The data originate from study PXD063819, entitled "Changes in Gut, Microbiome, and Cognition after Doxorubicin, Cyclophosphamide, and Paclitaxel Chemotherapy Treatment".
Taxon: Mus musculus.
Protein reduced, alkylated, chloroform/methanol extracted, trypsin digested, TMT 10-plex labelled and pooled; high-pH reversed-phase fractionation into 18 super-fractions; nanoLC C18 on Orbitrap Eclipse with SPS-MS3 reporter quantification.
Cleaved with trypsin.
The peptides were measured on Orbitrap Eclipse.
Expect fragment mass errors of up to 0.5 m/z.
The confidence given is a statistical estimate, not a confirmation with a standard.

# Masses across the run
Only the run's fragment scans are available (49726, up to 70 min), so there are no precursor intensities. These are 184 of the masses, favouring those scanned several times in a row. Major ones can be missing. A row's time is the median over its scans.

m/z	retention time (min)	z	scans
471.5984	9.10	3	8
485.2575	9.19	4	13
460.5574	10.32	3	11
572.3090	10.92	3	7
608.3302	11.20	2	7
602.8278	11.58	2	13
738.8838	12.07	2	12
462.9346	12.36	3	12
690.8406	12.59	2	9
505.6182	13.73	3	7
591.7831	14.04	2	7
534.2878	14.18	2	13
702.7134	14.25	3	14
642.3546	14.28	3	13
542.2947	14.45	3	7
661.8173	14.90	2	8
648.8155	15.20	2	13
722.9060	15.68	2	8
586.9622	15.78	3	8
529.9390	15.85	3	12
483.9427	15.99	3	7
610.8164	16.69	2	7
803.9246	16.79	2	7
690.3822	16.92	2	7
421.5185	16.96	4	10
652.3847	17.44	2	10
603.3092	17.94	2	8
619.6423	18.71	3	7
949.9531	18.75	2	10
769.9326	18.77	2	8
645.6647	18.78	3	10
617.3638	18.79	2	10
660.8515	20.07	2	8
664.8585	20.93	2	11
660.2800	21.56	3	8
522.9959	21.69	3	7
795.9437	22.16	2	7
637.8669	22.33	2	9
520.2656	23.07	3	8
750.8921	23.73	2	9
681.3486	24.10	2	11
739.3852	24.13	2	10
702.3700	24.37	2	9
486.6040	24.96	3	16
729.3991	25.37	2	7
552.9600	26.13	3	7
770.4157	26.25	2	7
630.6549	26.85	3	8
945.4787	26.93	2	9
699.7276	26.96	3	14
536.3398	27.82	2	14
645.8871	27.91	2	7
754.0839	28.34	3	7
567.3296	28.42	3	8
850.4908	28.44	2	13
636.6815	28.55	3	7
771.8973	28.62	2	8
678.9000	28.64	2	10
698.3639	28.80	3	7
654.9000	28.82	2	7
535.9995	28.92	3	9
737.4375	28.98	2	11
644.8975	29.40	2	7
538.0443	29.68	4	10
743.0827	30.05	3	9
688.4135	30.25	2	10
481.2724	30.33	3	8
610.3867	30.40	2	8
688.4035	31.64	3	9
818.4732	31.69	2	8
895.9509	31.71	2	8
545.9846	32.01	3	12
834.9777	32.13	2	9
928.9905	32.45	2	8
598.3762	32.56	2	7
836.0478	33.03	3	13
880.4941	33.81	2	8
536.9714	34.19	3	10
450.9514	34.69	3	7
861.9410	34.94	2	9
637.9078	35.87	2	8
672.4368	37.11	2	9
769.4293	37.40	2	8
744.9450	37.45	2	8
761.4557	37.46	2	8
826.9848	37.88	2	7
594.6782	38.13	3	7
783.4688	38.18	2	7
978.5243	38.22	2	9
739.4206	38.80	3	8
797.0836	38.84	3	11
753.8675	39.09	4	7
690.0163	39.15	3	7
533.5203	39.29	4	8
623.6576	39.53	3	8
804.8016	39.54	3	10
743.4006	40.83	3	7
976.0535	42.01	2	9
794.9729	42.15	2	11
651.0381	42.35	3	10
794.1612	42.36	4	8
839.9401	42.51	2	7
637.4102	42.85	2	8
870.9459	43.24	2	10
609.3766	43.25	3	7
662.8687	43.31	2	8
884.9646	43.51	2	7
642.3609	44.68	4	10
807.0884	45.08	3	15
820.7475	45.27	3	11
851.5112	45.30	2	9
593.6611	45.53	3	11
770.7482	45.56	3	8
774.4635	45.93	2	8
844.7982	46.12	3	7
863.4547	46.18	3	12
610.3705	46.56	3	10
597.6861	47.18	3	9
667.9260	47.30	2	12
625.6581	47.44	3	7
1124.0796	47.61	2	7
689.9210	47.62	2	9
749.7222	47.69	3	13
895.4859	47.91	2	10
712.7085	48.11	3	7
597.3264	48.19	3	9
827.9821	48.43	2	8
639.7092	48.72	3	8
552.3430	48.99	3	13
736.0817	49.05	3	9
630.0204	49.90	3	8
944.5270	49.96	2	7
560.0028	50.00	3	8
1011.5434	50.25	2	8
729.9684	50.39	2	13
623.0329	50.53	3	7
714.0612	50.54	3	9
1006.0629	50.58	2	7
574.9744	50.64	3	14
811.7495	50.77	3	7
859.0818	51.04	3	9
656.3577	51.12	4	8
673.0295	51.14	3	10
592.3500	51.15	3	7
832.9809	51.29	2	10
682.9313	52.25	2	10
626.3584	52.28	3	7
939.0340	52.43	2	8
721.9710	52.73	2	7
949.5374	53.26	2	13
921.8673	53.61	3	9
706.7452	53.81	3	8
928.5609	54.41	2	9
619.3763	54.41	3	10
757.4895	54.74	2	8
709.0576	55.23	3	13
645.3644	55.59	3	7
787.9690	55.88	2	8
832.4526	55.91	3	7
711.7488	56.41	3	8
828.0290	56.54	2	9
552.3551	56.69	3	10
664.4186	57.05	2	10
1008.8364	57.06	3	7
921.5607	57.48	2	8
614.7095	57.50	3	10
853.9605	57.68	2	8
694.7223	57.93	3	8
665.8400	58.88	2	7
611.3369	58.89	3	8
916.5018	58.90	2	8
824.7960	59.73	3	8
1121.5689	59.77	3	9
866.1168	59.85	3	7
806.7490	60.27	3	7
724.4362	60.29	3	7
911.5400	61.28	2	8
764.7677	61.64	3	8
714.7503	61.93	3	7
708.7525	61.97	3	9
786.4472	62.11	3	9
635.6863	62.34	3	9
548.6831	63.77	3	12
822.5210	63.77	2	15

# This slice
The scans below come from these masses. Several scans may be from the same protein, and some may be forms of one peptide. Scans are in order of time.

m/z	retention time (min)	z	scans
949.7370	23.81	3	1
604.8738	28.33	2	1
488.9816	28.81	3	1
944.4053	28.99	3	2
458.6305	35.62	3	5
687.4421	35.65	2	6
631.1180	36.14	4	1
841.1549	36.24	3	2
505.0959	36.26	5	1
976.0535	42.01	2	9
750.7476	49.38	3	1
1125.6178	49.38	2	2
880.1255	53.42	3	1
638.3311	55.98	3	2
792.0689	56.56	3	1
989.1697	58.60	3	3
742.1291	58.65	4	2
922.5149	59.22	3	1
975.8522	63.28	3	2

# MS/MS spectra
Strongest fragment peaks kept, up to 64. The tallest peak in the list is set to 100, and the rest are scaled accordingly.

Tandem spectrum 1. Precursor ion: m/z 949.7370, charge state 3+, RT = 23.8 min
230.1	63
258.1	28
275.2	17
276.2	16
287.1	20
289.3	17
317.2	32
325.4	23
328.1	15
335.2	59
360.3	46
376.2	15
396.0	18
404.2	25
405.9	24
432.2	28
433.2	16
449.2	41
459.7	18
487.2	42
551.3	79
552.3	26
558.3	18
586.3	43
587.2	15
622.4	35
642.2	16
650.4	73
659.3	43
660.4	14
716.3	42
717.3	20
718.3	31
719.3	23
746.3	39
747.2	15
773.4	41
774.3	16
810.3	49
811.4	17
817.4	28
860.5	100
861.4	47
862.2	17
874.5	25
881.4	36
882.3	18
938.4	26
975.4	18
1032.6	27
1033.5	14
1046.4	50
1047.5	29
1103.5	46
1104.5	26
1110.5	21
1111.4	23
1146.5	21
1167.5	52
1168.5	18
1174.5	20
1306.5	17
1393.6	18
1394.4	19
Ranking:
* [TMT6plex]-SSM[Oxidation]VC[Carbamidomethyl]AGGDGVTSSC[Carbamidomethyl]NGDSGGPLNC[Carbamidomethyl]R: 99%
Protein: Chymotrypsin-like elastase family member 2A (Cela2a, P05208)
Fragment assignments:
335.2  y2 +C[Carbamidomethyl]R
449.2  y3 +N
659.3  y5 +PL
716.3  y6 +G
773.4  y7 +G
860.5  y8 +S
975.4  y9 +D
1032.6  y10 +G
1146.5  y11 +N
1306.5  y12 +C[Carbamidomethyl]
1393.6  y13 +S
317.2  b1 +[TMT6plex]-S
404.2  b2 +S
551.3  b3 +M[Oxidation]
650.4  b4 +V
810.3  b5 +C[Carbamidomethyl]
405.9  b5^2
881.4  b6 +A
938.4  b7 +G
1110.5  b9 +GD
1167.5  b10 +G
432.2  y3-NH3
642.2  y5-NH3
289.3  a1
376.2  a2
622.4  a4
552.3  b3 iso1
660.4  y5 iso1
717.3  y6 iso1
774.3  y7 iso1
811.4  b5 iso1
861.4  y8 iso1
882.3  b6 iso1
1033.5  y10 iso1
1168.5  b10 iso1
1394.4  y13 iso1

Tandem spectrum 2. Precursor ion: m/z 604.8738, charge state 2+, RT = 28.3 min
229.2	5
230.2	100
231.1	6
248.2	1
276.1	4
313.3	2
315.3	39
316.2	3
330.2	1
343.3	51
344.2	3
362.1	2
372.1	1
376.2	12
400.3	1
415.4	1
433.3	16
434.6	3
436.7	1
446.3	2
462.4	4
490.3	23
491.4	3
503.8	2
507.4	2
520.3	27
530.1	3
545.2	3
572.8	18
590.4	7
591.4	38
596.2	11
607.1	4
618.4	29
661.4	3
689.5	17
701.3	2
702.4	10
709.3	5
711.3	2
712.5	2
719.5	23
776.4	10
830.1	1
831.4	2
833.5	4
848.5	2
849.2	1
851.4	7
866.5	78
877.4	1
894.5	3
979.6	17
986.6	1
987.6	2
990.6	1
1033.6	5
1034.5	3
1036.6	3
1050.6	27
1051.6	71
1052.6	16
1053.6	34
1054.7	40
Ranking:
* [TMT6plex]-IFQASGK[TMT6plex]: 99%
Protein: Integrin alpha-9 (Itga9, B8JK39)
Fragment assignments:
376.2  y1 +K[TMT6plex]
433.3  y2 +G
520.3  y3 +S
591.4  y4 +A
719.5  y5 +Q
866.5  y6 +F
343.3  b1 +[TMT6plex]-I
490.3  b2 +F
618.4  b3 +Q
689.5  b4 +A
776.4  b5 +S
833.5  b6 +G
702.4  y5-NH3
315.3  a1
462.4  a2
590.4  a3
661.4  a4
596.2  precursor-H2O^2
491.4  b2 iso1

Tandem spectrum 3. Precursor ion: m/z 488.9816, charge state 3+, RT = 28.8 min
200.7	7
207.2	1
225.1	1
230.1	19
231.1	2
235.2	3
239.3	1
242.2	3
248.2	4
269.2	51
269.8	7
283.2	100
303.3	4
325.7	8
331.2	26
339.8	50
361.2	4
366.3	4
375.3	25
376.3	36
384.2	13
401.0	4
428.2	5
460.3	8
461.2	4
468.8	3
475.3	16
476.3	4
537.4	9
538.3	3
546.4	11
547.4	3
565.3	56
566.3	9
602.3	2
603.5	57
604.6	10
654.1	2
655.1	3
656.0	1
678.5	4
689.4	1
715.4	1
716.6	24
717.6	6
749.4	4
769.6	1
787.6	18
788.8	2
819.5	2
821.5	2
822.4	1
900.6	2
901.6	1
Ranking:
* [TMT6plex]-TPHLALGAVK[TMT6plex]: 99%
Protein: Integrin alpha-9 (Itga9, B8JK39)
Fragment assignments:
376.3  y1 +K[TMT6plex]
475.3  y2 +V
546.4  y3 +A
603.5  y4 +G
716.6  y5 +L
787.6  y6 +A
900.6  y7 +L
331.2  b1 +[TMT6plex]-T
428.2  b2 +P
565.3  b3 +H
283.2  b3^2
678.5  b4 +L
339.8  b4^2
749.4  b5 +A
375.3  b5^2
460.3  b7^2 +LG
366.3  b5-H2O^2
303.3  a1
537.4  a3
476.3  y2 iso1
566.3  b3 iso1
604.6  y4 iso1
717.6  y5 iso1

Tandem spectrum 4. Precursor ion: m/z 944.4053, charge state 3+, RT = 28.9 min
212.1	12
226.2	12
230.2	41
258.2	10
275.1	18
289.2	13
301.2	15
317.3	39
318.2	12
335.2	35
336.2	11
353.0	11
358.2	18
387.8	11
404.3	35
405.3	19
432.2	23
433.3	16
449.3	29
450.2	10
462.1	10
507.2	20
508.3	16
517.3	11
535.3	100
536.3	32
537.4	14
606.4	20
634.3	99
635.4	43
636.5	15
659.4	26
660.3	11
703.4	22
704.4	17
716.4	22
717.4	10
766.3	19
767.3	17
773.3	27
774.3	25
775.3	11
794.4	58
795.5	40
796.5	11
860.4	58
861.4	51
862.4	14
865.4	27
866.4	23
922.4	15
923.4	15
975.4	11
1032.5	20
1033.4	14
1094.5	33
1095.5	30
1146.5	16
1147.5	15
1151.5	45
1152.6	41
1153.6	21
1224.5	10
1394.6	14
Compared with scan 1, the neutral mass is about 16.00 Da lighter. Recurring here: that scan's y3, y5, y6, y7, y8, y9, y10 and y11. Moved by the same mass: that scan's b3 to 535.3, b4 to 634.3, b5 to 794.4, b6 to 865.4, b7 to 922.4.
Ranking:
* [TMT6plex]-SSMVC[Carbamidomethyl]AGGDGVTSSC[Carbamidomethyl]NGDSGGPLNC[Carbamidomethyl]R: 99%
Protein: Chymotrypsin-like elastase family member 2A (Cela2a, P05208)
Fragment assignments:
335.2  y2 +C[Carbamidomethyl]R
449.3  y3 +N
659.4  y5 +PL
716.4  y6 +G
773.3  y7 +G
860.4  y8 +S
975.4  y9 +D
1032.5  y10 +G
1146.5  y11 +N
317.3  b1 +[TMT6plex]-S
404.3  b2 +S
535.3  b3 +M
634.3  b4 +V
794.4  b5 +C[Carbamidomethyl]
865.4  b6 +A
922.4  b7 +G
1094.5  b9 +GD
1151.5  b10 +G
432.2  y3-NH3
517.3  b3-H2O
289.2  a1
507.2  a3
606.4  a4
450.2  y3 iso1
536.3  b3 iso1
635.4  b4 iso1
660.3  y5 iso1
717.4  y6 iso1
1033.4  y10 iso1
1152.6  b10 iso1

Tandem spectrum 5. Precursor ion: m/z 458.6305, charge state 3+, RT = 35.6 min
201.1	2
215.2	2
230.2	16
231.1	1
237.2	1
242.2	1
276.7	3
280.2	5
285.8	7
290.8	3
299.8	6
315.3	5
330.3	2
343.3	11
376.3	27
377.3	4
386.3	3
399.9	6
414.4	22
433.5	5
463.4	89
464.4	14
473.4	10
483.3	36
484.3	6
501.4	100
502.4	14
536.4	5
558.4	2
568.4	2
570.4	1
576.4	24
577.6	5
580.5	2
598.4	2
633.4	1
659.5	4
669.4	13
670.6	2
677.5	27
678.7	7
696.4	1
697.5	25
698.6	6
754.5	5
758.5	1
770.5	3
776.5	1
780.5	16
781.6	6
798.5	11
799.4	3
Ranking:
* [TMT6plex]-LASPVTLSK[TMT6plex]: 99%
Protein: Chymotrypsin-like elastase family member 2A (Cela2a, P05208)
Fragment assignments:
376.3  y1 +K[TMT6plex]
463.4  y2 +S
576.4  y3 +L
677.5  y4 +T
776.5  y5 +V
343.3  b1 +[TMT6plex]-L
414.4  b2 +A
501.4  b3 +S
598.4  b4 +P
299.8  b4^2
697.5  b5 +V
798.5  b6 +T
399.9  b6^2
558.4  y3-H2O
659.5  y4-H2O
483.3  b3-H2O
780.5  b6-H2O
315.3  a1
386.3  a2
473.4  a3
377.3  y1 iso1
464.4  y2 iso1
484.3  b3-H2O iso1
502.4  b3 iso1
577.6  y3 iso1
698.6  b5 iso1
781.6  b6-H2O iso1
799.4  b6 iso1

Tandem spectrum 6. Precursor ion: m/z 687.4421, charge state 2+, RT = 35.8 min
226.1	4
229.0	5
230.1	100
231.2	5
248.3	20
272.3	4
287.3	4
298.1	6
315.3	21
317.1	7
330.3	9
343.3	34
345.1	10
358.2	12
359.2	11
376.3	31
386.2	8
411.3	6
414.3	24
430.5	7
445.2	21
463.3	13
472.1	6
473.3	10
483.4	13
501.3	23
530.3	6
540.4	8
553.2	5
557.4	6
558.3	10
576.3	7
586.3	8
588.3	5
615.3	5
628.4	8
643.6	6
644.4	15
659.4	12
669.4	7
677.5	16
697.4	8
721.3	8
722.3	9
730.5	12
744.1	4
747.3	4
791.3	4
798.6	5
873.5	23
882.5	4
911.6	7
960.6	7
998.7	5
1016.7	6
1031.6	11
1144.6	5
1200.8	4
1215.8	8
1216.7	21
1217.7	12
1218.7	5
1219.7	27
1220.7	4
The same neutral mass as scan 5, in a different charge state and at about the same time. The peaks in common include scan 5's b2, b3, b5, b6, y1, y2, y3 and y4.
Ranking:
* [TMT6plex]-LASPVTLSK[TMT6plex]: 99%
Protein: Chymotrypsin-like elastase family member 2A (Cela2a, P05208)
Fragment assignments:
376.3  y1 +K[TMT6plex]
463.3  y2 +S
576.3  y3 +L
677.5  y4 +T
873.5  y6 +PV
960.6  y7 +S
1031.6  y8 +A
343.3  b1 +[TMT6plex]-L
414.3  b2 +A
501.3  b3 +S
697.4  b5 +PV
798.6  b6 +T
911.6  b7 +L
998.7  b8 +S
358.2  y1-H2O
445.2  y2-H2O
659.4  y4-H2O
330.3  y4-H2O^2
483.4  b3-H2O
315.3  a1
386.2  a2
473.3  a3
669.4  a5

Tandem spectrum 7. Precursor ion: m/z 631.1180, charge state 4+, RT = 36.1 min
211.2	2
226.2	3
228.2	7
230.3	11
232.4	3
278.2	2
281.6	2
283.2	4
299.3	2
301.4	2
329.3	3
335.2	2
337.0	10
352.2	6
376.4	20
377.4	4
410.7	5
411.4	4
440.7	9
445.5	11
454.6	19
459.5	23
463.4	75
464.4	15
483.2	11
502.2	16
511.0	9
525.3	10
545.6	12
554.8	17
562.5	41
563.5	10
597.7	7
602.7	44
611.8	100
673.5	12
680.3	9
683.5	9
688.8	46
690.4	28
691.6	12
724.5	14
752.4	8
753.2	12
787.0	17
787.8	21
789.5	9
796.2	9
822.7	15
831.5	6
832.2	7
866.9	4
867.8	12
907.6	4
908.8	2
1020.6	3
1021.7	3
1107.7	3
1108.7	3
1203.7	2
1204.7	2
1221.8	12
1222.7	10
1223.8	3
Ranking:
* [TMT6plex]-VLLGAHSLSNPGAGSAAVQVSK[TMT6plex]: 99%
Protein: Chymotrypsin-like elastase family member 2A (Cela2a, P05208)
Fragment assignments:
376.4  y1 +K[TMT6plex]
463.4  y2 +S
232.4  y2^2
562.5  y3 +V
690.4  y4 +Q
789.5  y5 +V
602.7  y11^2
329.3  b1 +[TMT6plex]-V
683.5  b5
410.7  b6^2 +H
907.6  b7 +S
454.6  b7^2
1020.6  b8 +L
511.0  b8^2
1107.7  b9 +S
1221.8  b10 +N
611.8  b10^2
688.8  b12^2 +PG
752.4  b14^2 +AG
796.2  b15^2 +S
831.5  b16^2 +A
866.9  b17^2 +A
673.5  y4-NH3
787.0  b15-H2O^2
822.7  b16-H2O^2
301.4  a1
377.4  y1 iso1
464.4  y2 iso1
563.5  y3 iso1
691.6  y4 iso1
1222.7  b10 iso1

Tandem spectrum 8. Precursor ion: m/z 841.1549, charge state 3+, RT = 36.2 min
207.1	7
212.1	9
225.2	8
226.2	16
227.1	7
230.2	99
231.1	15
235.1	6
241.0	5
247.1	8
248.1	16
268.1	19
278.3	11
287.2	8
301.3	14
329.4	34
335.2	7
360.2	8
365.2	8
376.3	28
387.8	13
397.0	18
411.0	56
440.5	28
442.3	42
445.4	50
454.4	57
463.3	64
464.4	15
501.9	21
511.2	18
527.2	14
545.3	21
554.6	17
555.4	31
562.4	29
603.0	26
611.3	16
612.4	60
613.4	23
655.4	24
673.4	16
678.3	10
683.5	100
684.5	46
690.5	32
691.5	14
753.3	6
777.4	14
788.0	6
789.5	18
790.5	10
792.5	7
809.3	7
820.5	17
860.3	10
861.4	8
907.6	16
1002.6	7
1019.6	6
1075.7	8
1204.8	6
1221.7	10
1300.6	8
The same neutral mass as scan 7, in a different charge state and at about the same time. Shared peaks include scan 7's b7^2, b8^2, b10, y1, y2, y3, y4 and y5.
Ranking:
* [TMT6plex]-VLLGAHSLSNPGAGSAAVQVSK[TMT6plex]: 99%
Protein: Chymotrypsin-like elastase family member 2A (Cela2a, P05208)
Fragment assignments:
376.3  y1 +K[TMT6plex]
463.3  y2 +S
562.4  y3 +V
690.5  y4 +Q
789.5  y5 +V
1075.7  y9
329.4  b1 +[TMT6plex]-V
442.3  b2 +L
555.4  b3 +L
278.3  b3^2
612.4  b4 +G
683.5  b5 +A
820.5  b6 +H
411.0  b6^2
907.6  b7 +S
454.4  b7^2
511.2  b8^2 +L
554.6  b9^2 +S
1221.7  b10 +N
611.3  b10^2
673.4  y4-NH3
1002.6  b8-H2O
1204.8  b10-NH3
301.3  a1
464.4  y2 iso1
613.4  b4 iso1
684.5  b5 iso1
691.5  y4 iso1
790.5  y5 iso1

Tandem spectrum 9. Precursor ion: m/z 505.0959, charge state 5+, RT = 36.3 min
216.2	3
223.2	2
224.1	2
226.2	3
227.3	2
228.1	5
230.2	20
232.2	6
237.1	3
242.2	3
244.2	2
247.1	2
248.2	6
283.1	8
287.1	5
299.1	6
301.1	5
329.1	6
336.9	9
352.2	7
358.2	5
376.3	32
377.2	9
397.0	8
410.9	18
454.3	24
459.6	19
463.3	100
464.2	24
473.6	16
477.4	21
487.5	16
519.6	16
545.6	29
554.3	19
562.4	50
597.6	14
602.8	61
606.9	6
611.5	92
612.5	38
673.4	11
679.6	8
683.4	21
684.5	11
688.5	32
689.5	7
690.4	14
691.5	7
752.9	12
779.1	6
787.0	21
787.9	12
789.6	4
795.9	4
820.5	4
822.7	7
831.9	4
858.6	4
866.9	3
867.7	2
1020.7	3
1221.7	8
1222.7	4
The same neutral mass as scan 7, at another charge and at about the same time. Shared peaks include scan 7's b17^2, y1, y2, y2^2, y3, y4, y5 and y11^2.
Ranking:
* [TMT6plex]-VLLGAHSLSNPGAGSAAVQVSK[TMT6plex]: 99%
Protein: Chymotrypsin-like elastase family member 2A (Cela2a, P05208)
Fragment assignments:
376.3  y1 +K[TMT6plex]
463.3  y2 +S
232.2  y2^2
562.4  y3 +V
690.4  y4 +Q
789.6  y5 +V
602.8  y11^2
329.1  b1 +[TMT6plex]-V
683.4  b5
820.5  b6 +H
410.9  b6^2
454.3  b7^2 +S
1020.7  b8 +L
554.3  b9^2 +S
1221.7  b10 +N
611.5  b10^2
688.5  b12^2 +PG
752.9  b14^2 +AG
795.9  b15^2 +S
866.9  b17^2 +AA
358.2  y1-H2O
673.4  y4-NH3
679.6  b12-H2O^2
787.0  b15-H2O^2
822.7  b16-H2O^2
377.2  y1 iso1
464.2  y2 iso1
684.5  b5 iso1
691.5  y4 iso1
1222.7  b10 iso1

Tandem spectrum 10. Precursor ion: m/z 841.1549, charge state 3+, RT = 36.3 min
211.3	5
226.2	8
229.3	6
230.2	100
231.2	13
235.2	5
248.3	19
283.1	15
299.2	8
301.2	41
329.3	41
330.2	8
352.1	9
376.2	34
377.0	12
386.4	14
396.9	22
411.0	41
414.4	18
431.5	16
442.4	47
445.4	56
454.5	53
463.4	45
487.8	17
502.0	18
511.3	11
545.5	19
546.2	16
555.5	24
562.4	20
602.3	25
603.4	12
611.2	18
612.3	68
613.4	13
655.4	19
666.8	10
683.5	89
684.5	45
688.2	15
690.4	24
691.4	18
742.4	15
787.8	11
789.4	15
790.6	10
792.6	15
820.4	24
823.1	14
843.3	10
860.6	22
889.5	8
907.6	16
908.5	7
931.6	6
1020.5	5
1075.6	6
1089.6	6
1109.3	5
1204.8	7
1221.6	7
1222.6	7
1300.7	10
The same precursor as scan 8 and at about the same time. Recurring here: scan 8's b7, b7^2, y1, y2, y3, y4, y5 and y9.
Ranking:
* [TMT6plex]-VLLGAHSLSNPGAGSAAVQVSK[TMT6plex]: 99%
Protein: Chymotrypsin-like elastase family member 2A (Cela2a, P05208)
Fragment assignments:
376.2  y1 +K[TMT6plex]
463.4  y2 +S
562.4  y3 +V
690.4  y4 +Q
789.4  y5 +V
860.6  y6 +A
931.6  y7 +A
1075.6  y9 +GS
602.3  y11^2 +GA
329.3  b1 +[TMT6plex]-V
442.4  b2 +L
555.5  b3 +L
683.5  b5 +GA
820.4  b6 +H
411.0  b6^2
907.6  b7 +S
454.5  b7^2
742.4  y14-H2O^2
1089.6  b9-H2O
1204.8  b10-NH3
301.2  a1
414.4  a2
445.4  y2-H2O or b7-H2O^2
545.5  y3-NH3 or b9-H2O^2
684.5  b5 iso1
790.6  y5 iso1
908.5  b7 iso1

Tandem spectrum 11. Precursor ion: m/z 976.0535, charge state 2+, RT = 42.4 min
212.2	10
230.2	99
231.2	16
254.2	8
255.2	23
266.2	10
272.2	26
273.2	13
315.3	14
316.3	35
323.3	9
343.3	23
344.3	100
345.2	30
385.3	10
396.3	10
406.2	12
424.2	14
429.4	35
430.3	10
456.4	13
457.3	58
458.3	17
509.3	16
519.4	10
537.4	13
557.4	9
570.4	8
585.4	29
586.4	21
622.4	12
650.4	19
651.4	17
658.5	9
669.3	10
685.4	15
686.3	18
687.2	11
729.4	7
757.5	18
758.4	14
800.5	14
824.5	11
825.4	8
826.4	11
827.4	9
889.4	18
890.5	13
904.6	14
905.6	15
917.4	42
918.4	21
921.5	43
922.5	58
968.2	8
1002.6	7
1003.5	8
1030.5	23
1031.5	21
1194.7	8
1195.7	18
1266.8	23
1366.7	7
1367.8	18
Ranking:
* [TMT6plex]-NIQTAC[Carbamidomethyl]LPPAGTILPR: 99%
Protein: Chymotrypsin-like elastase family member 2A (Cela2a, P05208)
Fragment assignments:
272.2  y2 +PR
385.3  y3 +L
824.5  y8
921.5  y9 +P
1194.7  y11 +C[Carbamidomethyl]L
1366.7  y13 +TA
344.3  b1 +[TMT6plex]-N
457.3  b2 +I
585.4  b3 +Q
686.3  b4 +T
757.5  b5 +A
917.4  b6 +C[Carbamidomethyl]
1030.5  b7 +L
254.2  y2-H2O
255.2  y2-NH3
904.6  y9-NH3
669.3  b4-NH3
316.3  a1
429.4  a2
557.4  a3
729.4  a5
889.4  a6
1002.6  a7
458.3  b2 iso1
918.4  b6 iso1

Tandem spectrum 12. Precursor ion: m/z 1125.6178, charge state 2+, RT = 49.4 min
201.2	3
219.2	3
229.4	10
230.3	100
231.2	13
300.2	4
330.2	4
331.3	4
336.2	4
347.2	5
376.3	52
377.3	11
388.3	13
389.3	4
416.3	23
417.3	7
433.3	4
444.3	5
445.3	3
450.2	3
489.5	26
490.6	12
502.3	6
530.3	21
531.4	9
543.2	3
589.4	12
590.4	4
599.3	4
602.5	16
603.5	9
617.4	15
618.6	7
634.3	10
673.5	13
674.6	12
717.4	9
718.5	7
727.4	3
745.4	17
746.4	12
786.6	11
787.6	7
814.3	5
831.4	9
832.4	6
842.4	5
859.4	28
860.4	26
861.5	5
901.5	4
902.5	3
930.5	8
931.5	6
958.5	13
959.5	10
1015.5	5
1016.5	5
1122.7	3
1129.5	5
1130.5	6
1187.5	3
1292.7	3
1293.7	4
Ranking:
* [TMT6plex]-WNSQNVGNGYDIALIK[TMT6plex]: 99%
Protein: Chymotrypsin-like elastase family member 2A (Cela2a, P05208)
Fragment assignments:
376.3  y1 +K[TMT6plex]
489.5  y2 +I
602.5  y3 +L
673.5  y4 +A
786.6  y5 +I
901.5  y6 +D
1292.7  y10
416.3  b1 +[TMT6plex]-W
530.3  b2 +N
617.4  b3 +S
745.4  b4 +Q
859.4  b5 +N
958.5  b6 +V
1015.5  b7 +G
1129.5  b8 +N
599.3  b3-H2O
727.4  b4-H2O
842.4  b5-NH3
388.3  a1
502.3  a2
589.4  a3
717.4  a4
831.4  a5
930.5  a6
377.3  y1 iso1
417.3  b1 iso1
531.4  b2 iso1
603.5  y3 iso1
618.6  b3 iso1
787.6  y5 iso1
959.5  b6 iso1

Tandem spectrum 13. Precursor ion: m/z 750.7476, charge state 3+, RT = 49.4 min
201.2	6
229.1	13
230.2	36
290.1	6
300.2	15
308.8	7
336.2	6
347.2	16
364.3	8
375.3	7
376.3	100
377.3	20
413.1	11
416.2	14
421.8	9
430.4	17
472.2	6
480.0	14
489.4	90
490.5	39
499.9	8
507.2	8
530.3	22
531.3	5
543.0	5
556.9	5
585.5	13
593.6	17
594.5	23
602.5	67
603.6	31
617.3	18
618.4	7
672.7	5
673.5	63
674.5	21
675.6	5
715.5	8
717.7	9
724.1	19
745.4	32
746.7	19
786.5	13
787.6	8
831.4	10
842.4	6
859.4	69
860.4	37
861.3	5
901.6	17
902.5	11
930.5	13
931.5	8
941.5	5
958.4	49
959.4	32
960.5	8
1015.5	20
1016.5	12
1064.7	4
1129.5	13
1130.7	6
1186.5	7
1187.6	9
The same neutral mass as scan 12, at another charge and at about the same time. Recurring here: scan 12's b7, b8, y1, y2, y3, y4, y5 and y6.
Ranking:
* [TMT6plex]-WNSQNVGNGYDIALIK[TMT6plex]: 99%
Protein: Chymotrypsin-like elastase family member 2A (Cela2a, P05208)
Fragment assignments:
376.3  y1 +K[TMT6plex]
489.4  y2 +I
602.5  y3 +L
673.5  y4 +A
786.5  y5 +I
901.6  y6 +D
1064.7  y7 +Y
416.2  b1 +[TMT6plex]-W
530.3  b2 +N
617.3  b3 +S
745.4  b4 +Q
859.4  b5 +N
430.4  b5^2
958.4  b6 +V
480.0  b6^2
1015.5  b7 +G
1129.5  b8 +N
1186.5  b9 +G
593.6  b9^2
842.4  b5-NH3
941.5  b6-NH3
724.1  b11-H2O^2
831.4  a5
930.5  a6
377.3  y1 iso1
490.5  y2 iso1
531.3  b2 iso1
603.6  y3 iso1
674.5  y4 iso1
787.6  y5 iso1
860.4  b5 iso1
902.5  y6 iso1
959.4  b6 iso1
1016.5  b7 iso1
1130.7  b8 iso1

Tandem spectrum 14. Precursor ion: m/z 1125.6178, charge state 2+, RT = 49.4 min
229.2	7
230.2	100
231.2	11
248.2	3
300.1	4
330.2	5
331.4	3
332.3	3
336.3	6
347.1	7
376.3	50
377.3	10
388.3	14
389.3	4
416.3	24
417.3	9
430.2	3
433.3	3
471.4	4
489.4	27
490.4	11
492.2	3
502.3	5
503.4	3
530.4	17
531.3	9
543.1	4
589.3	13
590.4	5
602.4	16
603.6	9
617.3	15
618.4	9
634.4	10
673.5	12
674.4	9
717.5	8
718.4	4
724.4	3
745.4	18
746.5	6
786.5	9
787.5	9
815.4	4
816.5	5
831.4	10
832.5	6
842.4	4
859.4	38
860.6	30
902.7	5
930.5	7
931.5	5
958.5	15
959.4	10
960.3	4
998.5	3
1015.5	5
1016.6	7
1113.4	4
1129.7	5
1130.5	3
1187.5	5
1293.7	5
Same precursor as scan 12 and at about the same time. Recurring here: that scan's b6, b7, b8, y1, y2, y3, y4 and y5.
Ranking:
* [TMT6plex]-WNSQNVGNGYDIALIK[TMT6plex]: 99%
Protein: Chymotrypsin-like elastase family member 2A (Cela2a, P05208)
Fragment assignments:
376.3  y1 +K[TMT6plex]
489.4  y2 +I
602.4  y3 +L
673.5  y4 +A
786.5  y5 +I
416.3  b1 +[TMT6plex]-W
530.4  b2 +N
617.3  b3 +S
745.4  b4 +Q
859.4  b5 +N
958.5  b6 +V
1015.5  b7 +G
1129.7  b8 +N
471.4  y2-H2O
842.4  b5-NH3
998.5  b7-NH3
388.3  a1
502.3  a2
589.3  a3
717.5  a4
831.4  a5
930.5  a6
377.3  y1 iso1
417.3  b1 iso1
490.4  y2 iso1
746.5  b4 iso1
959.4  b6 iso1
1130.5  b8 iso1

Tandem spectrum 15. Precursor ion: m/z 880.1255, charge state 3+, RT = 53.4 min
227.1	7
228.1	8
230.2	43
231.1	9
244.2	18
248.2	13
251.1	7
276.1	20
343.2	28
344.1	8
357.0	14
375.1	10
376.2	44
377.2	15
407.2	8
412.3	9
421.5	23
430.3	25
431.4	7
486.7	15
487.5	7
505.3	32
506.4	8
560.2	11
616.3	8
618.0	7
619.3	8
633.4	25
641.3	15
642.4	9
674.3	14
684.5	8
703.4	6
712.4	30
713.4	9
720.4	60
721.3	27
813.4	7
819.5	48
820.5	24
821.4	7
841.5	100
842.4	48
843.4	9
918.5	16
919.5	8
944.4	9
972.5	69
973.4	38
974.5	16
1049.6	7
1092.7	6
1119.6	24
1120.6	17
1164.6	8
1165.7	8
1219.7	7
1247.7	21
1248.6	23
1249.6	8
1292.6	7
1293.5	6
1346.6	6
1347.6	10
Ranking:
* [TMT6plex]-LSPGGAEMFQVQDMVVSQEK[TMT6plex]: 99%
Protein: Integrin alpha-9 (Itga9, B8JK39)
Fragment assignments:
376.2  y1 +K[TMT6plex]
505.3  y2 +E
633.4  y3 +Q
720.4  y4 +S
819.5  y5 +V
918.5  y6 +V
1049.6  y7 +M
1164.6  y8 +D
1292.6  y9 +Q
343.2  b1 +[TMT6plex]-L
430.3  b2 +S
641.3  b5 +PGG
712.4  b6 +A
841.5  b7 +E
972.5  b8 +M
486.7  b8^2
1119.6  b9 +F
1247.7  b10 +Q
1346.6  b11 +V
674.3  b11^2
616.3  y3-NH3
703.4  y4-NH3
684.5  a6
813.4  a7
377.2  y1 iso1
431.4  b2 iso1
506.4  y2 iso1
713.4  b6 iso1
721.3  y4 iso1
820.5  y5 iso1
842.4  b7 iso1
919.5  y6 iso1
973.4  b8 iso1
1120.6  b9 iso1
1293.5  y9 iso1

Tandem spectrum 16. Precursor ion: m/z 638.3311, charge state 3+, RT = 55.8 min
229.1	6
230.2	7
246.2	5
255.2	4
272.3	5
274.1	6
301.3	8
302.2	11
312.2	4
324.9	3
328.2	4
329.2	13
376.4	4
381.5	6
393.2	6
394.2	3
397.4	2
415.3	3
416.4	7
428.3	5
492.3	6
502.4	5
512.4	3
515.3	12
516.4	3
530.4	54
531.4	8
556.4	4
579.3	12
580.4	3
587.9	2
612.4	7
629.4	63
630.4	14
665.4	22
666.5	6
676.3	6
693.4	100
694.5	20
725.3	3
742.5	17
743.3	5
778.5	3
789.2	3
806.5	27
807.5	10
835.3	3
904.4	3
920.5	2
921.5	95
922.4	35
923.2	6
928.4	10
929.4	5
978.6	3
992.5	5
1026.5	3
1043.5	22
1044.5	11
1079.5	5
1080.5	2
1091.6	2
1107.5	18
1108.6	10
Ranking:
* [TMT6plex]-VSNYIDWINSVM[Oxidation]AR: 99%
Protein: Chymotrypsin-like elastase family member 2A (Cela2a, P05208)
Fragment assignments:
246.2  y2 +AR
393.2  y3 +M[Oxidation]
492.3  y4 +V
579.3  y5 +S
992.5  y8 +WIN
329.2  b1 +[TMT6plex]-V
416.4  b2 +S
530.4  b3 +N
921.5  b6 +YID
229.1  y2-NH3
512.4  b3-H2O
904.4  b6-NH3
301.3  a1
502.4  a3
665.4  a4
778.5  a5
693.4  y6 or b4
806.5  y7 or b5
1107.5  y9 or b7
531.4  b3 iso1
580.4  y5 iso1
922.4  b6 iso1

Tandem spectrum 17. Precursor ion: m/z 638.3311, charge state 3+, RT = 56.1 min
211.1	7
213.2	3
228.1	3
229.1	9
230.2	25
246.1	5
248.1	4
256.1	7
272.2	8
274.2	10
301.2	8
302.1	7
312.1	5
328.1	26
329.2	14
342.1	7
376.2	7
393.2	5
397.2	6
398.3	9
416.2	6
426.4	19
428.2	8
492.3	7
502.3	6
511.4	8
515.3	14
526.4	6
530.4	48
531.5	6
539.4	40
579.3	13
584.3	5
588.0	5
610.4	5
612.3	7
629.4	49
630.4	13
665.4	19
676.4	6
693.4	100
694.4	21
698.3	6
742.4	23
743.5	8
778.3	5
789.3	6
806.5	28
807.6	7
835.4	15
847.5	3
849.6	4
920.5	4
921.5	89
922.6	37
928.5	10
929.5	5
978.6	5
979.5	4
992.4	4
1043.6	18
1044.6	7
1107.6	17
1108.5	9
The same precursor as scan 16 and at about the same time. Shared peaks include that scan's b2, b3, b6, y2, y3, y4 and y5.
Ranking:
* [TMT6plex]-VSNYIDWINSVM[Oxidation]AR: 99%
Protein: Chymotrypsin-like elastase family member 2A (Cela2a, P05208)
Fragment assignments:
246.1  y2 +AR
393.2  y3 +M[Oxidation]
492.3  y4 +V
579.3  y5 +S
416.2  b2 +[TMT6plex]-VS
530.4  b3 +N
921.5  b6 +YID
228.1  y2-H2O
229.1  y2-NH3
376.2  y3-NH3
398.3  b2-H2O
502.3  a3
665.4  a4
693.4  y6 or b4
806.5  y7 or b5
1107.6  b7 or y9
531.5  b3 iso1
922.6  b6 iso1

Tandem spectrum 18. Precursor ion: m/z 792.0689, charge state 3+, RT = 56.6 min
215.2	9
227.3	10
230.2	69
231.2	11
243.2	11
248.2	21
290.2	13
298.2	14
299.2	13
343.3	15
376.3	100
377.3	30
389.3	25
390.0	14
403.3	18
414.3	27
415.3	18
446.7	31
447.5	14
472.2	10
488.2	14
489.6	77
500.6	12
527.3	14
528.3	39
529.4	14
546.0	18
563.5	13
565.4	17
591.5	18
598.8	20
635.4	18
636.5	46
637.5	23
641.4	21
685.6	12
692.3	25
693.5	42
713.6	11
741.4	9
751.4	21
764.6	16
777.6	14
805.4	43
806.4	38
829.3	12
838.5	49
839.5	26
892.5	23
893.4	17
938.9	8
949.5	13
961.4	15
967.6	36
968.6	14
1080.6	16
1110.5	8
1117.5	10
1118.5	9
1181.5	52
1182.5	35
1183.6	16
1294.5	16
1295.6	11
Ranking:
* [TMT6plex]-EEM[Oxidation]GISC[Carbamidomethyl]ELLESDFLK[TMT6plex]: 99%
Protein: Integrin alpha-9 (Itga9, B8JK39)
Fragment assignments:
376.3  y1 +K[TMT6plex]
636.5  y3 +FL
751.4  y4 +D
838.5  y5 +S
967.6  y6 +E
1080.6  y7 +L
488.2  b2 +[TMT6plex]-EE
635.4  b3 +M[Oxidation]
692.3  b4 +G
805.4  b5 +I
892.5  b6 +S
446.7  b6^2
1181.5  b8 +C[Carbamidomethyl]E
591.5  b8^2
1294.5  b9 +L
377.3  y1 iso1
637.5  y3 iso1
839.5  y5 iso1
968.6  y6 iso1
1182.5  b8 iso1
1295.6  b9 iso1

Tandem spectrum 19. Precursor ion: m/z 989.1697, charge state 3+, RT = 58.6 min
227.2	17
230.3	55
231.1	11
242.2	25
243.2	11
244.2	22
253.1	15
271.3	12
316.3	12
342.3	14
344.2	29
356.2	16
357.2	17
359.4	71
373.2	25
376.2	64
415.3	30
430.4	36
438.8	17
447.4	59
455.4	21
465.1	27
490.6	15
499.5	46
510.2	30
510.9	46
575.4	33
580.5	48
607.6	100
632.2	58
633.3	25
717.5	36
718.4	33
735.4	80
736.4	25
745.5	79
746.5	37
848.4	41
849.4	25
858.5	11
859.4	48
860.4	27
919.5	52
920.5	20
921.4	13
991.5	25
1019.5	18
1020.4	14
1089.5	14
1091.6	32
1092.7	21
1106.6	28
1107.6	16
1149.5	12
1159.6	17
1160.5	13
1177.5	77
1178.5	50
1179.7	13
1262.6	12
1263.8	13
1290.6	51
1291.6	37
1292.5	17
Ranking:
* [TMT6plex]-NAC[Carbamidomethyl]GINC[Carbamidomethyl]SALLQDDITAAIQC[Carbamidomethyl]AK[TMT6plex]: 99%
Protein: Lysozyme C-1 (Lyz1, P17897) (or a close relative)
Fragment assignments:
376.2  y1 +K[TMT6plex]
447.4  y2 +A
607.6  y3 +C[Carbamidomethyl]
735.4  y4 +Q
848.4  y5 +I
919.5  y6 +A
1091.6  y8 +TA
344.2  b1 +[TMT6plex]-N
415.3  b2 +A
575.4  b3 +C[Carbamidomethyl]
632.2  b4 +G
745.5  b5 +I
859.4  b6 +N
1019.5  b7 +C[Carbamidomethyl]
1106.6  b8 +S
1177.5  b9 +A
1290.6  b10 +L
1089.5  b8-NH3
1159.6  b9-H2O
316.3  a1
991.5  a7
1149.5  a9
1262.6  a10
633.3  b4 iso1
736.4  y4 iso1
746.5  b5 iso1
849.4  y5 iso1
860.4  b6 iso1
920.5  y6 iso1
1020.4  b7 iso1
1092.7  y8 iso1
1107.6  b8 iso1
1160.5  b9-H2O iso1
1178.5  b9 iso1
1291.6  b10 iso1

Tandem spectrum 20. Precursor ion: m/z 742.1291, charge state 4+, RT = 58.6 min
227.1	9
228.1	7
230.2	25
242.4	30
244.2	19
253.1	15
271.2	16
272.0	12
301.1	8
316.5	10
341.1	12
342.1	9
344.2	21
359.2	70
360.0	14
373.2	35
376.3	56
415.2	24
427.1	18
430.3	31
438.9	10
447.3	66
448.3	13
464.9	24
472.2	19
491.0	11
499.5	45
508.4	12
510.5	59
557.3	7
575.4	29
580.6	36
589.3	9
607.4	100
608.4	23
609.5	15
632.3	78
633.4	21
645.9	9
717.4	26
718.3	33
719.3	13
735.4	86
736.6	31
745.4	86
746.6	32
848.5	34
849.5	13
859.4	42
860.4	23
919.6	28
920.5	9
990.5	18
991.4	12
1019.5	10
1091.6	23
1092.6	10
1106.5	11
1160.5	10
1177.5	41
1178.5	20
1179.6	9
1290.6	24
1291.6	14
The same neutral mass as scan 19, in a different charge state and at about the same time. Shared peaks include scan 19's b10, y1, y2, y3, y4, y5, y6 and y8.
Ranking:
* [TMT6plex]-NAC[Carbamidomethyl]GINC[Carbamidomethyl]SALLQDDITAAIQC[Carbamidomethyl]AK[TMT6plex]: 99%
Protein: Lysozyme C-1 (Lyz1, P17897) (or a close relative)
Fragment assignments:
376.3  y1 +K[TMT6plex]
447.3  y2 +A
607.4  y3 +C[Carbamidomethyl]
735.4  y4 +Q
848.5  y5 +I
919.6  y6 +A
990.5  y7 +A
1091.6  y8 +T
718.3  y11^2 +DDI
344.2  b1 +[TMT6plex]-N
415.2  b2 +A
575.4  b3 +C[Carbamidomethyl]
632.3  b4 +G
745.4  b5 +I
373.2  b5^2
859.4  b6 +N
1019.5  b7 +C[Carbamidomethyl]
1106.5  b8 +S
1177.5  b9 +A
1290.6  b10 +L
645.9  b10^2
557.3  b3-H2O
1160.5  b9-NH3
430.3  y2-NH3 or b6^2
589.3  y3-H2O or b9^2
717.4  y4-H2O or a5
448.3  y2 iso1
608.4  y3 iso1
633.4  b4 iso1
736.6  y4 iso1
746.6  b5 iso1
849.5  y5 iso1
860.4  b6 iso1
920.5  y6 iso1
991.4  y7 iso1
1092.6  y8 iso1
1178.5  b9 iso1
1291.6  b10 iso1

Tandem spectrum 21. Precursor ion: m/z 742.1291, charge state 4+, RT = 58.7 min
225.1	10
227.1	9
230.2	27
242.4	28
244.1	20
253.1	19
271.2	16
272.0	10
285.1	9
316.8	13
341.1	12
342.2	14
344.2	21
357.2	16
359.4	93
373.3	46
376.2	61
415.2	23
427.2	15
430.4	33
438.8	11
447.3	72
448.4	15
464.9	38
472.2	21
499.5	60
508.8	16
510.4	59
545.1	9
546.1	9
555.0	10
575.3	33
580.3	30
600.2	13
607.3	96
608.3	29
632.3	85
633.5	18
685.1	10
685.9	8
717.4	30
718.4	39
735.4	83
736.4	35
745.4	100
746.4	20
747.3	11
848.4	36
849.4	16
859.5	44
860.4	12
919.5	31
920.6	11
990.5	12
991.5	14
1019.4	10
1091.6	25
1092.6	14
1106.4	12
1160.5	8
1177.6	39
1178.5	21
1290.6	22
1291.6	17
The same precursor as scan 20 and at about the same time. Recurring here: scan 20's y1, y2, y3, y4, y5, y6, y7 and y8.
Ranking:
* [TMT6plex]-NAC[Carbamidomethyl]GINC[Carbamidomethyl]SALLQDDITAAIQC[Carbamidomethyl]AK[TMT6plex]: 99%
Protein: Lysozyme C-1 (Lyz1, P17897) (or a close relative)
Fragment assignments:
376.2  y1 +K[TMT6plex]
447.3  y2 +A
607.3  y3 +C[Carbamidomethyl]
735.4  y4 +Q
848.4  y5 +I
919.5  y6 +A
990.5  y7 +A
1091.6  y8 +T
344.2  b1 +[TMT6plex]-N
415.2  b2 +A
575.3  b3 +C[Carbamidomethyl]
632.3  b4 +G
316.8  b4^2
745.4  b5 +I
859.5  b6 +N
1019.4  b7 +C[Carbamidomethyl]
1106.4  b8 +S
1177.6  b9 +A
1290.6  b10 +L
1160.5  b9-NH3
991.5  a7
448.4  y2 iso1
608.3  y3 iso1
633.5  b4 iso1
736.4  y4 iso1
746.4  b5 iso1
849.4  y5 iso1
860.4  b6 iso1
920.6  y6 iso1
1092.6  y8 iso1
1178.5  b9 iso1
1291.6  b10 iso1

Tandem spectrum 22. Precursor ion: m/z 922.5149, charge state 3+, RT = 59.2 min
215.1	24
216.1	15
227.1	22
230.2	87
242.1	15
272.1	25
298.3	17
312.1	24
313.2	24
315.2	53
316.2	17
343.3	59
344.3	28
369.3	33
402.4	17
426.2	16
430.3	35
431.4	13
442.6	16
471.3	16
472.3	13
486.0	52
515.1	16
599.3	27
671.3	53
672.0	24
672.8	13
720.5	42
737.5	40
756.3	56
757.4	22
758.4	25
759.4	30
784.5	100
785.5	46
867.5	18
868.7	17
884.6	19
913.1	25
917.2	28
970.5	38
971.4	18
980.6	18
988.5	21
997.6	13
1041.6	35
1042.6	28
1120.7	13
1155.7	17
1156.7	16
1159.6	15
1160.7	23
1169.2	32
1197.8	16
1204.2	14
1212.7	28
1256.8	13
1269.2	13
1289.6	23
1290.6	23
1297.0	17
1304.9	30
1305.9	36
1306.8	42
Ranking:
* [TMT6plex]-LSPSGIWANTSPEAQLFPVLRPR: 99%
Protein: Tripartite motif-containing protein 26 (Trim26, Q99PN3)
Fragment assignments:
272.1  y2 +PR
737.5  y6
369.3  y6^2
884.6  y7 +F
997.6  y8 +L
343.3  b1 +[TMT6plex]-L
430.3  b2 +S
671.3  b5 +PSG
784.5  b6 +I
970.5  b7 +W
1041.6  b8 +A
1155.7  b9 +N
1256.8  b10 +T
867.5  y7-NH3
980.6  y8-NH3
315.2  a1
402.4  a2
599.3  y16^3 or y10^2
431.4  b2 iso1
971.4  b7 iso1
1042.6  b8 iso1
1156.7  b9 iso1

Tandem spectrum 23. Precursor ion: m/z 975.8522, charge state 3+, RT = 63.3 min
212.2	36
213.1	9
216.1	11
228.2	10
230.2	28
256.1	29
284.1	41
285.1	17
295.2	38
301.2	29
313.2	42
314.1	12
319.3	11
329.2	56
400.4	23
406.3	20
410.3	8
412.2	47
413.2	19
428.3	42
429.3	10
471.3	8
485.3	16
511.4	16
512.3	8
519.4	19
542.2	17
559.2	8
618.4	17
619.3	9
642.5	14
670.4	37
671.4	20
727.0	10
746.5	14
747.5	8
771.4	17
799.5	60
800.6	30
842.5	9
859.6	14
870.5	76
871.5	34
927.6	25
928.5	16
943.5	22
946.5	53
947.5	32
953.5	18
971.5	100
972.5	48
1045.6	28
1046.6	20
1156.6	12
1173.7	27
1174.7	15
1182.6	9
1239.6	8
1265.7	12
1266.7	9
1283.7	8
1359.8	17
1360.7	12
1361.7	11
Ranking:
* [TMT6plex]-VVGGQEATPNTWPWQVSLQVLSSGR: 99%
Protein: Chymotrypsin-like elastase family member 2A (Cela2a, P05208)
Fragment assignments:
319.3  y3 +SGR
406.3  y4 +S
519.4  y5 +L
618.4  y6 +V
746.5  y7 +Q
859.6  y8 +L
946.5  y9 +S
1045.6  y10 +V
1173.7  y11 +Q
1359.8  y12 +W
329.2  b1 +[TMT6plex]-V
428.3  b2 +V
485.3  b3 +G
542.2  b4 +G
670.4  b5 +Q
799.5  b6 +E
870.5  b7 +A
971.5  b8 +T
1182.6  b10 +PN
1283.7  b11 +T
1156.6  y11-NH3
410.3  b2-H2O
953.5  b8-H2O
1265.7  b11-H2O
400.4  a2
943.5  a8
642.5  b11^2 or a5
842.5  y8-NH3 or a7
429.3  b2 iso1
619.3  y6 iso1
671.4  b5 iso1
747.5  y7 iso1
800.6  b6 iso1
871.5  b7 iso1
947.5  y9 iso1
972.5  b8 iso1
1046.6  y10 iso1
1174.7  y11 iso1
1266.7  b11-H2O iso1
1360.7  y12 iso1

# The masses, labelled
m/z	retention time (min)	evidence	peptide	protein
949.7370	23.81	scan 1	[TMT6plex]-SSM[Oxidation]VC[Carbamidomethyl]AGGDGVTSSC[Carbamidomethyl]NGDSGGPLNC[Carbamidomethyl]R	Cela2a
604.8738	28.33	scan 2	[TMT6plex]-IFQASGK[TMT6plex]	Itga9
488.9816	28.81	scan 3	[TMT6plex]-TPHLALGAVK[TMT6plex]	Itga9
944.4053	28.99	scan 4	[TMT6plex]-SSMVC[Carbamidomethyl]AGGDGVTSSC[Carbamidomethyl]NGDSGGPLNC[Carbamidomethyl]R	Cela2a
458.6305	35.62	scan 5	[TMT6plex]-LASPVTLSK[TMT6plex]	Cela2a
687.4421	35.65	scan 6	[TMT6plex]-LASPVTLSK[TMT6plex]	Cela2a
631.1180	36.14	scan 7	[TMT6plex]-VLLGAHSLSNPGAGSAAVQVSK[TMT6plex]	Cela2a
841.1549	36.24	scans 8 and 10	[TMT6plex]-VLLGAHSLSNPGAGSAAVQVSK[TMT6plex]	Cela2a
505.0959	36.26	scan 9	[TMT6plex]-VLLGAHSLSNPGAGSAAVQVSK[TMT6plex]	Cela2a
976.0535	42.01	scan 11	[TMT6plex]-NIQTAC[Carbamidomethyl]LPPAGTILPR	Cela2a
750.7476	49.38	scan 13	[TMT6plex]-WNSQNVGNGYDIALIK[TMT6plex]	Cela2a
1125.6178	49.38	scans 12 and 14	[TMT6plex]-WNSQNVGNGYDIALIK[TMT6plex]	Cela2a
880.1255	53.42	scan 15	[TMT6plex]-LSPGGAEMFQVQDMVVSQEK[TMT6plex]	Itga9
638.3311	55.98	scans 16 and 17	[TMT6plex]-VSNYIDWINSVM[Oxidation]AR	Cela2a
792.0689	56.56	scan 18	[TMT6plex]-EEM[Oxidation]GISC[Carbamidomethyl]ELLESDFLK[TMT6plex]	Itga9
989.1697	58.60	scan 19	[TMT6plex]-NAC[Carbamidomethyl]GINC[Carbamidomethyl]SALLQDDITAAIQC[Carbamidomethyl]AK[TMT6plex]	Lyz1 (or a close relative)
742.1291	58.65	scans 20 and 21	[TMT6plex]-NAC[Carbamidomethyl]GINC[Carbamidomethyl]SALLQDDITAAIQC[Carbamidomethyl]AK[TMT6plex]	Lyz1 (or a close relative)
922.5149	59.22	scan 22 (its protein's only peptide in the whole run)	[TMT6plex]-LSPSGIWANTSPEAQLFPVLRPR	Trim26 (rests on one peptide)
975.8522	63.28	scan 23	[TMT6plex]-VVGGQEATPNTWPWQVSLQVLSSGR	Cela2a

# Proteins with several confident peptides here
- Scans 1, 4, 5, 6, 7, 8, 9, 10, 11, 12, 13, 14, 16, 17 and 23: 7 peptides of Chymotrypsin-like elastase family member 2A (Cela2a, P05208). These scans cover residues 31-55, 85-106, 113-153, 200-225 and 257-270 of its 271 residues.
- Scans 2, 3, 15 and 18: 4 peptides of Integrin alpha-9 (Itga9, B8JK39). These scans cover residues 293-299, 645-654, 691-706 and 834-853 of its 1036 residues.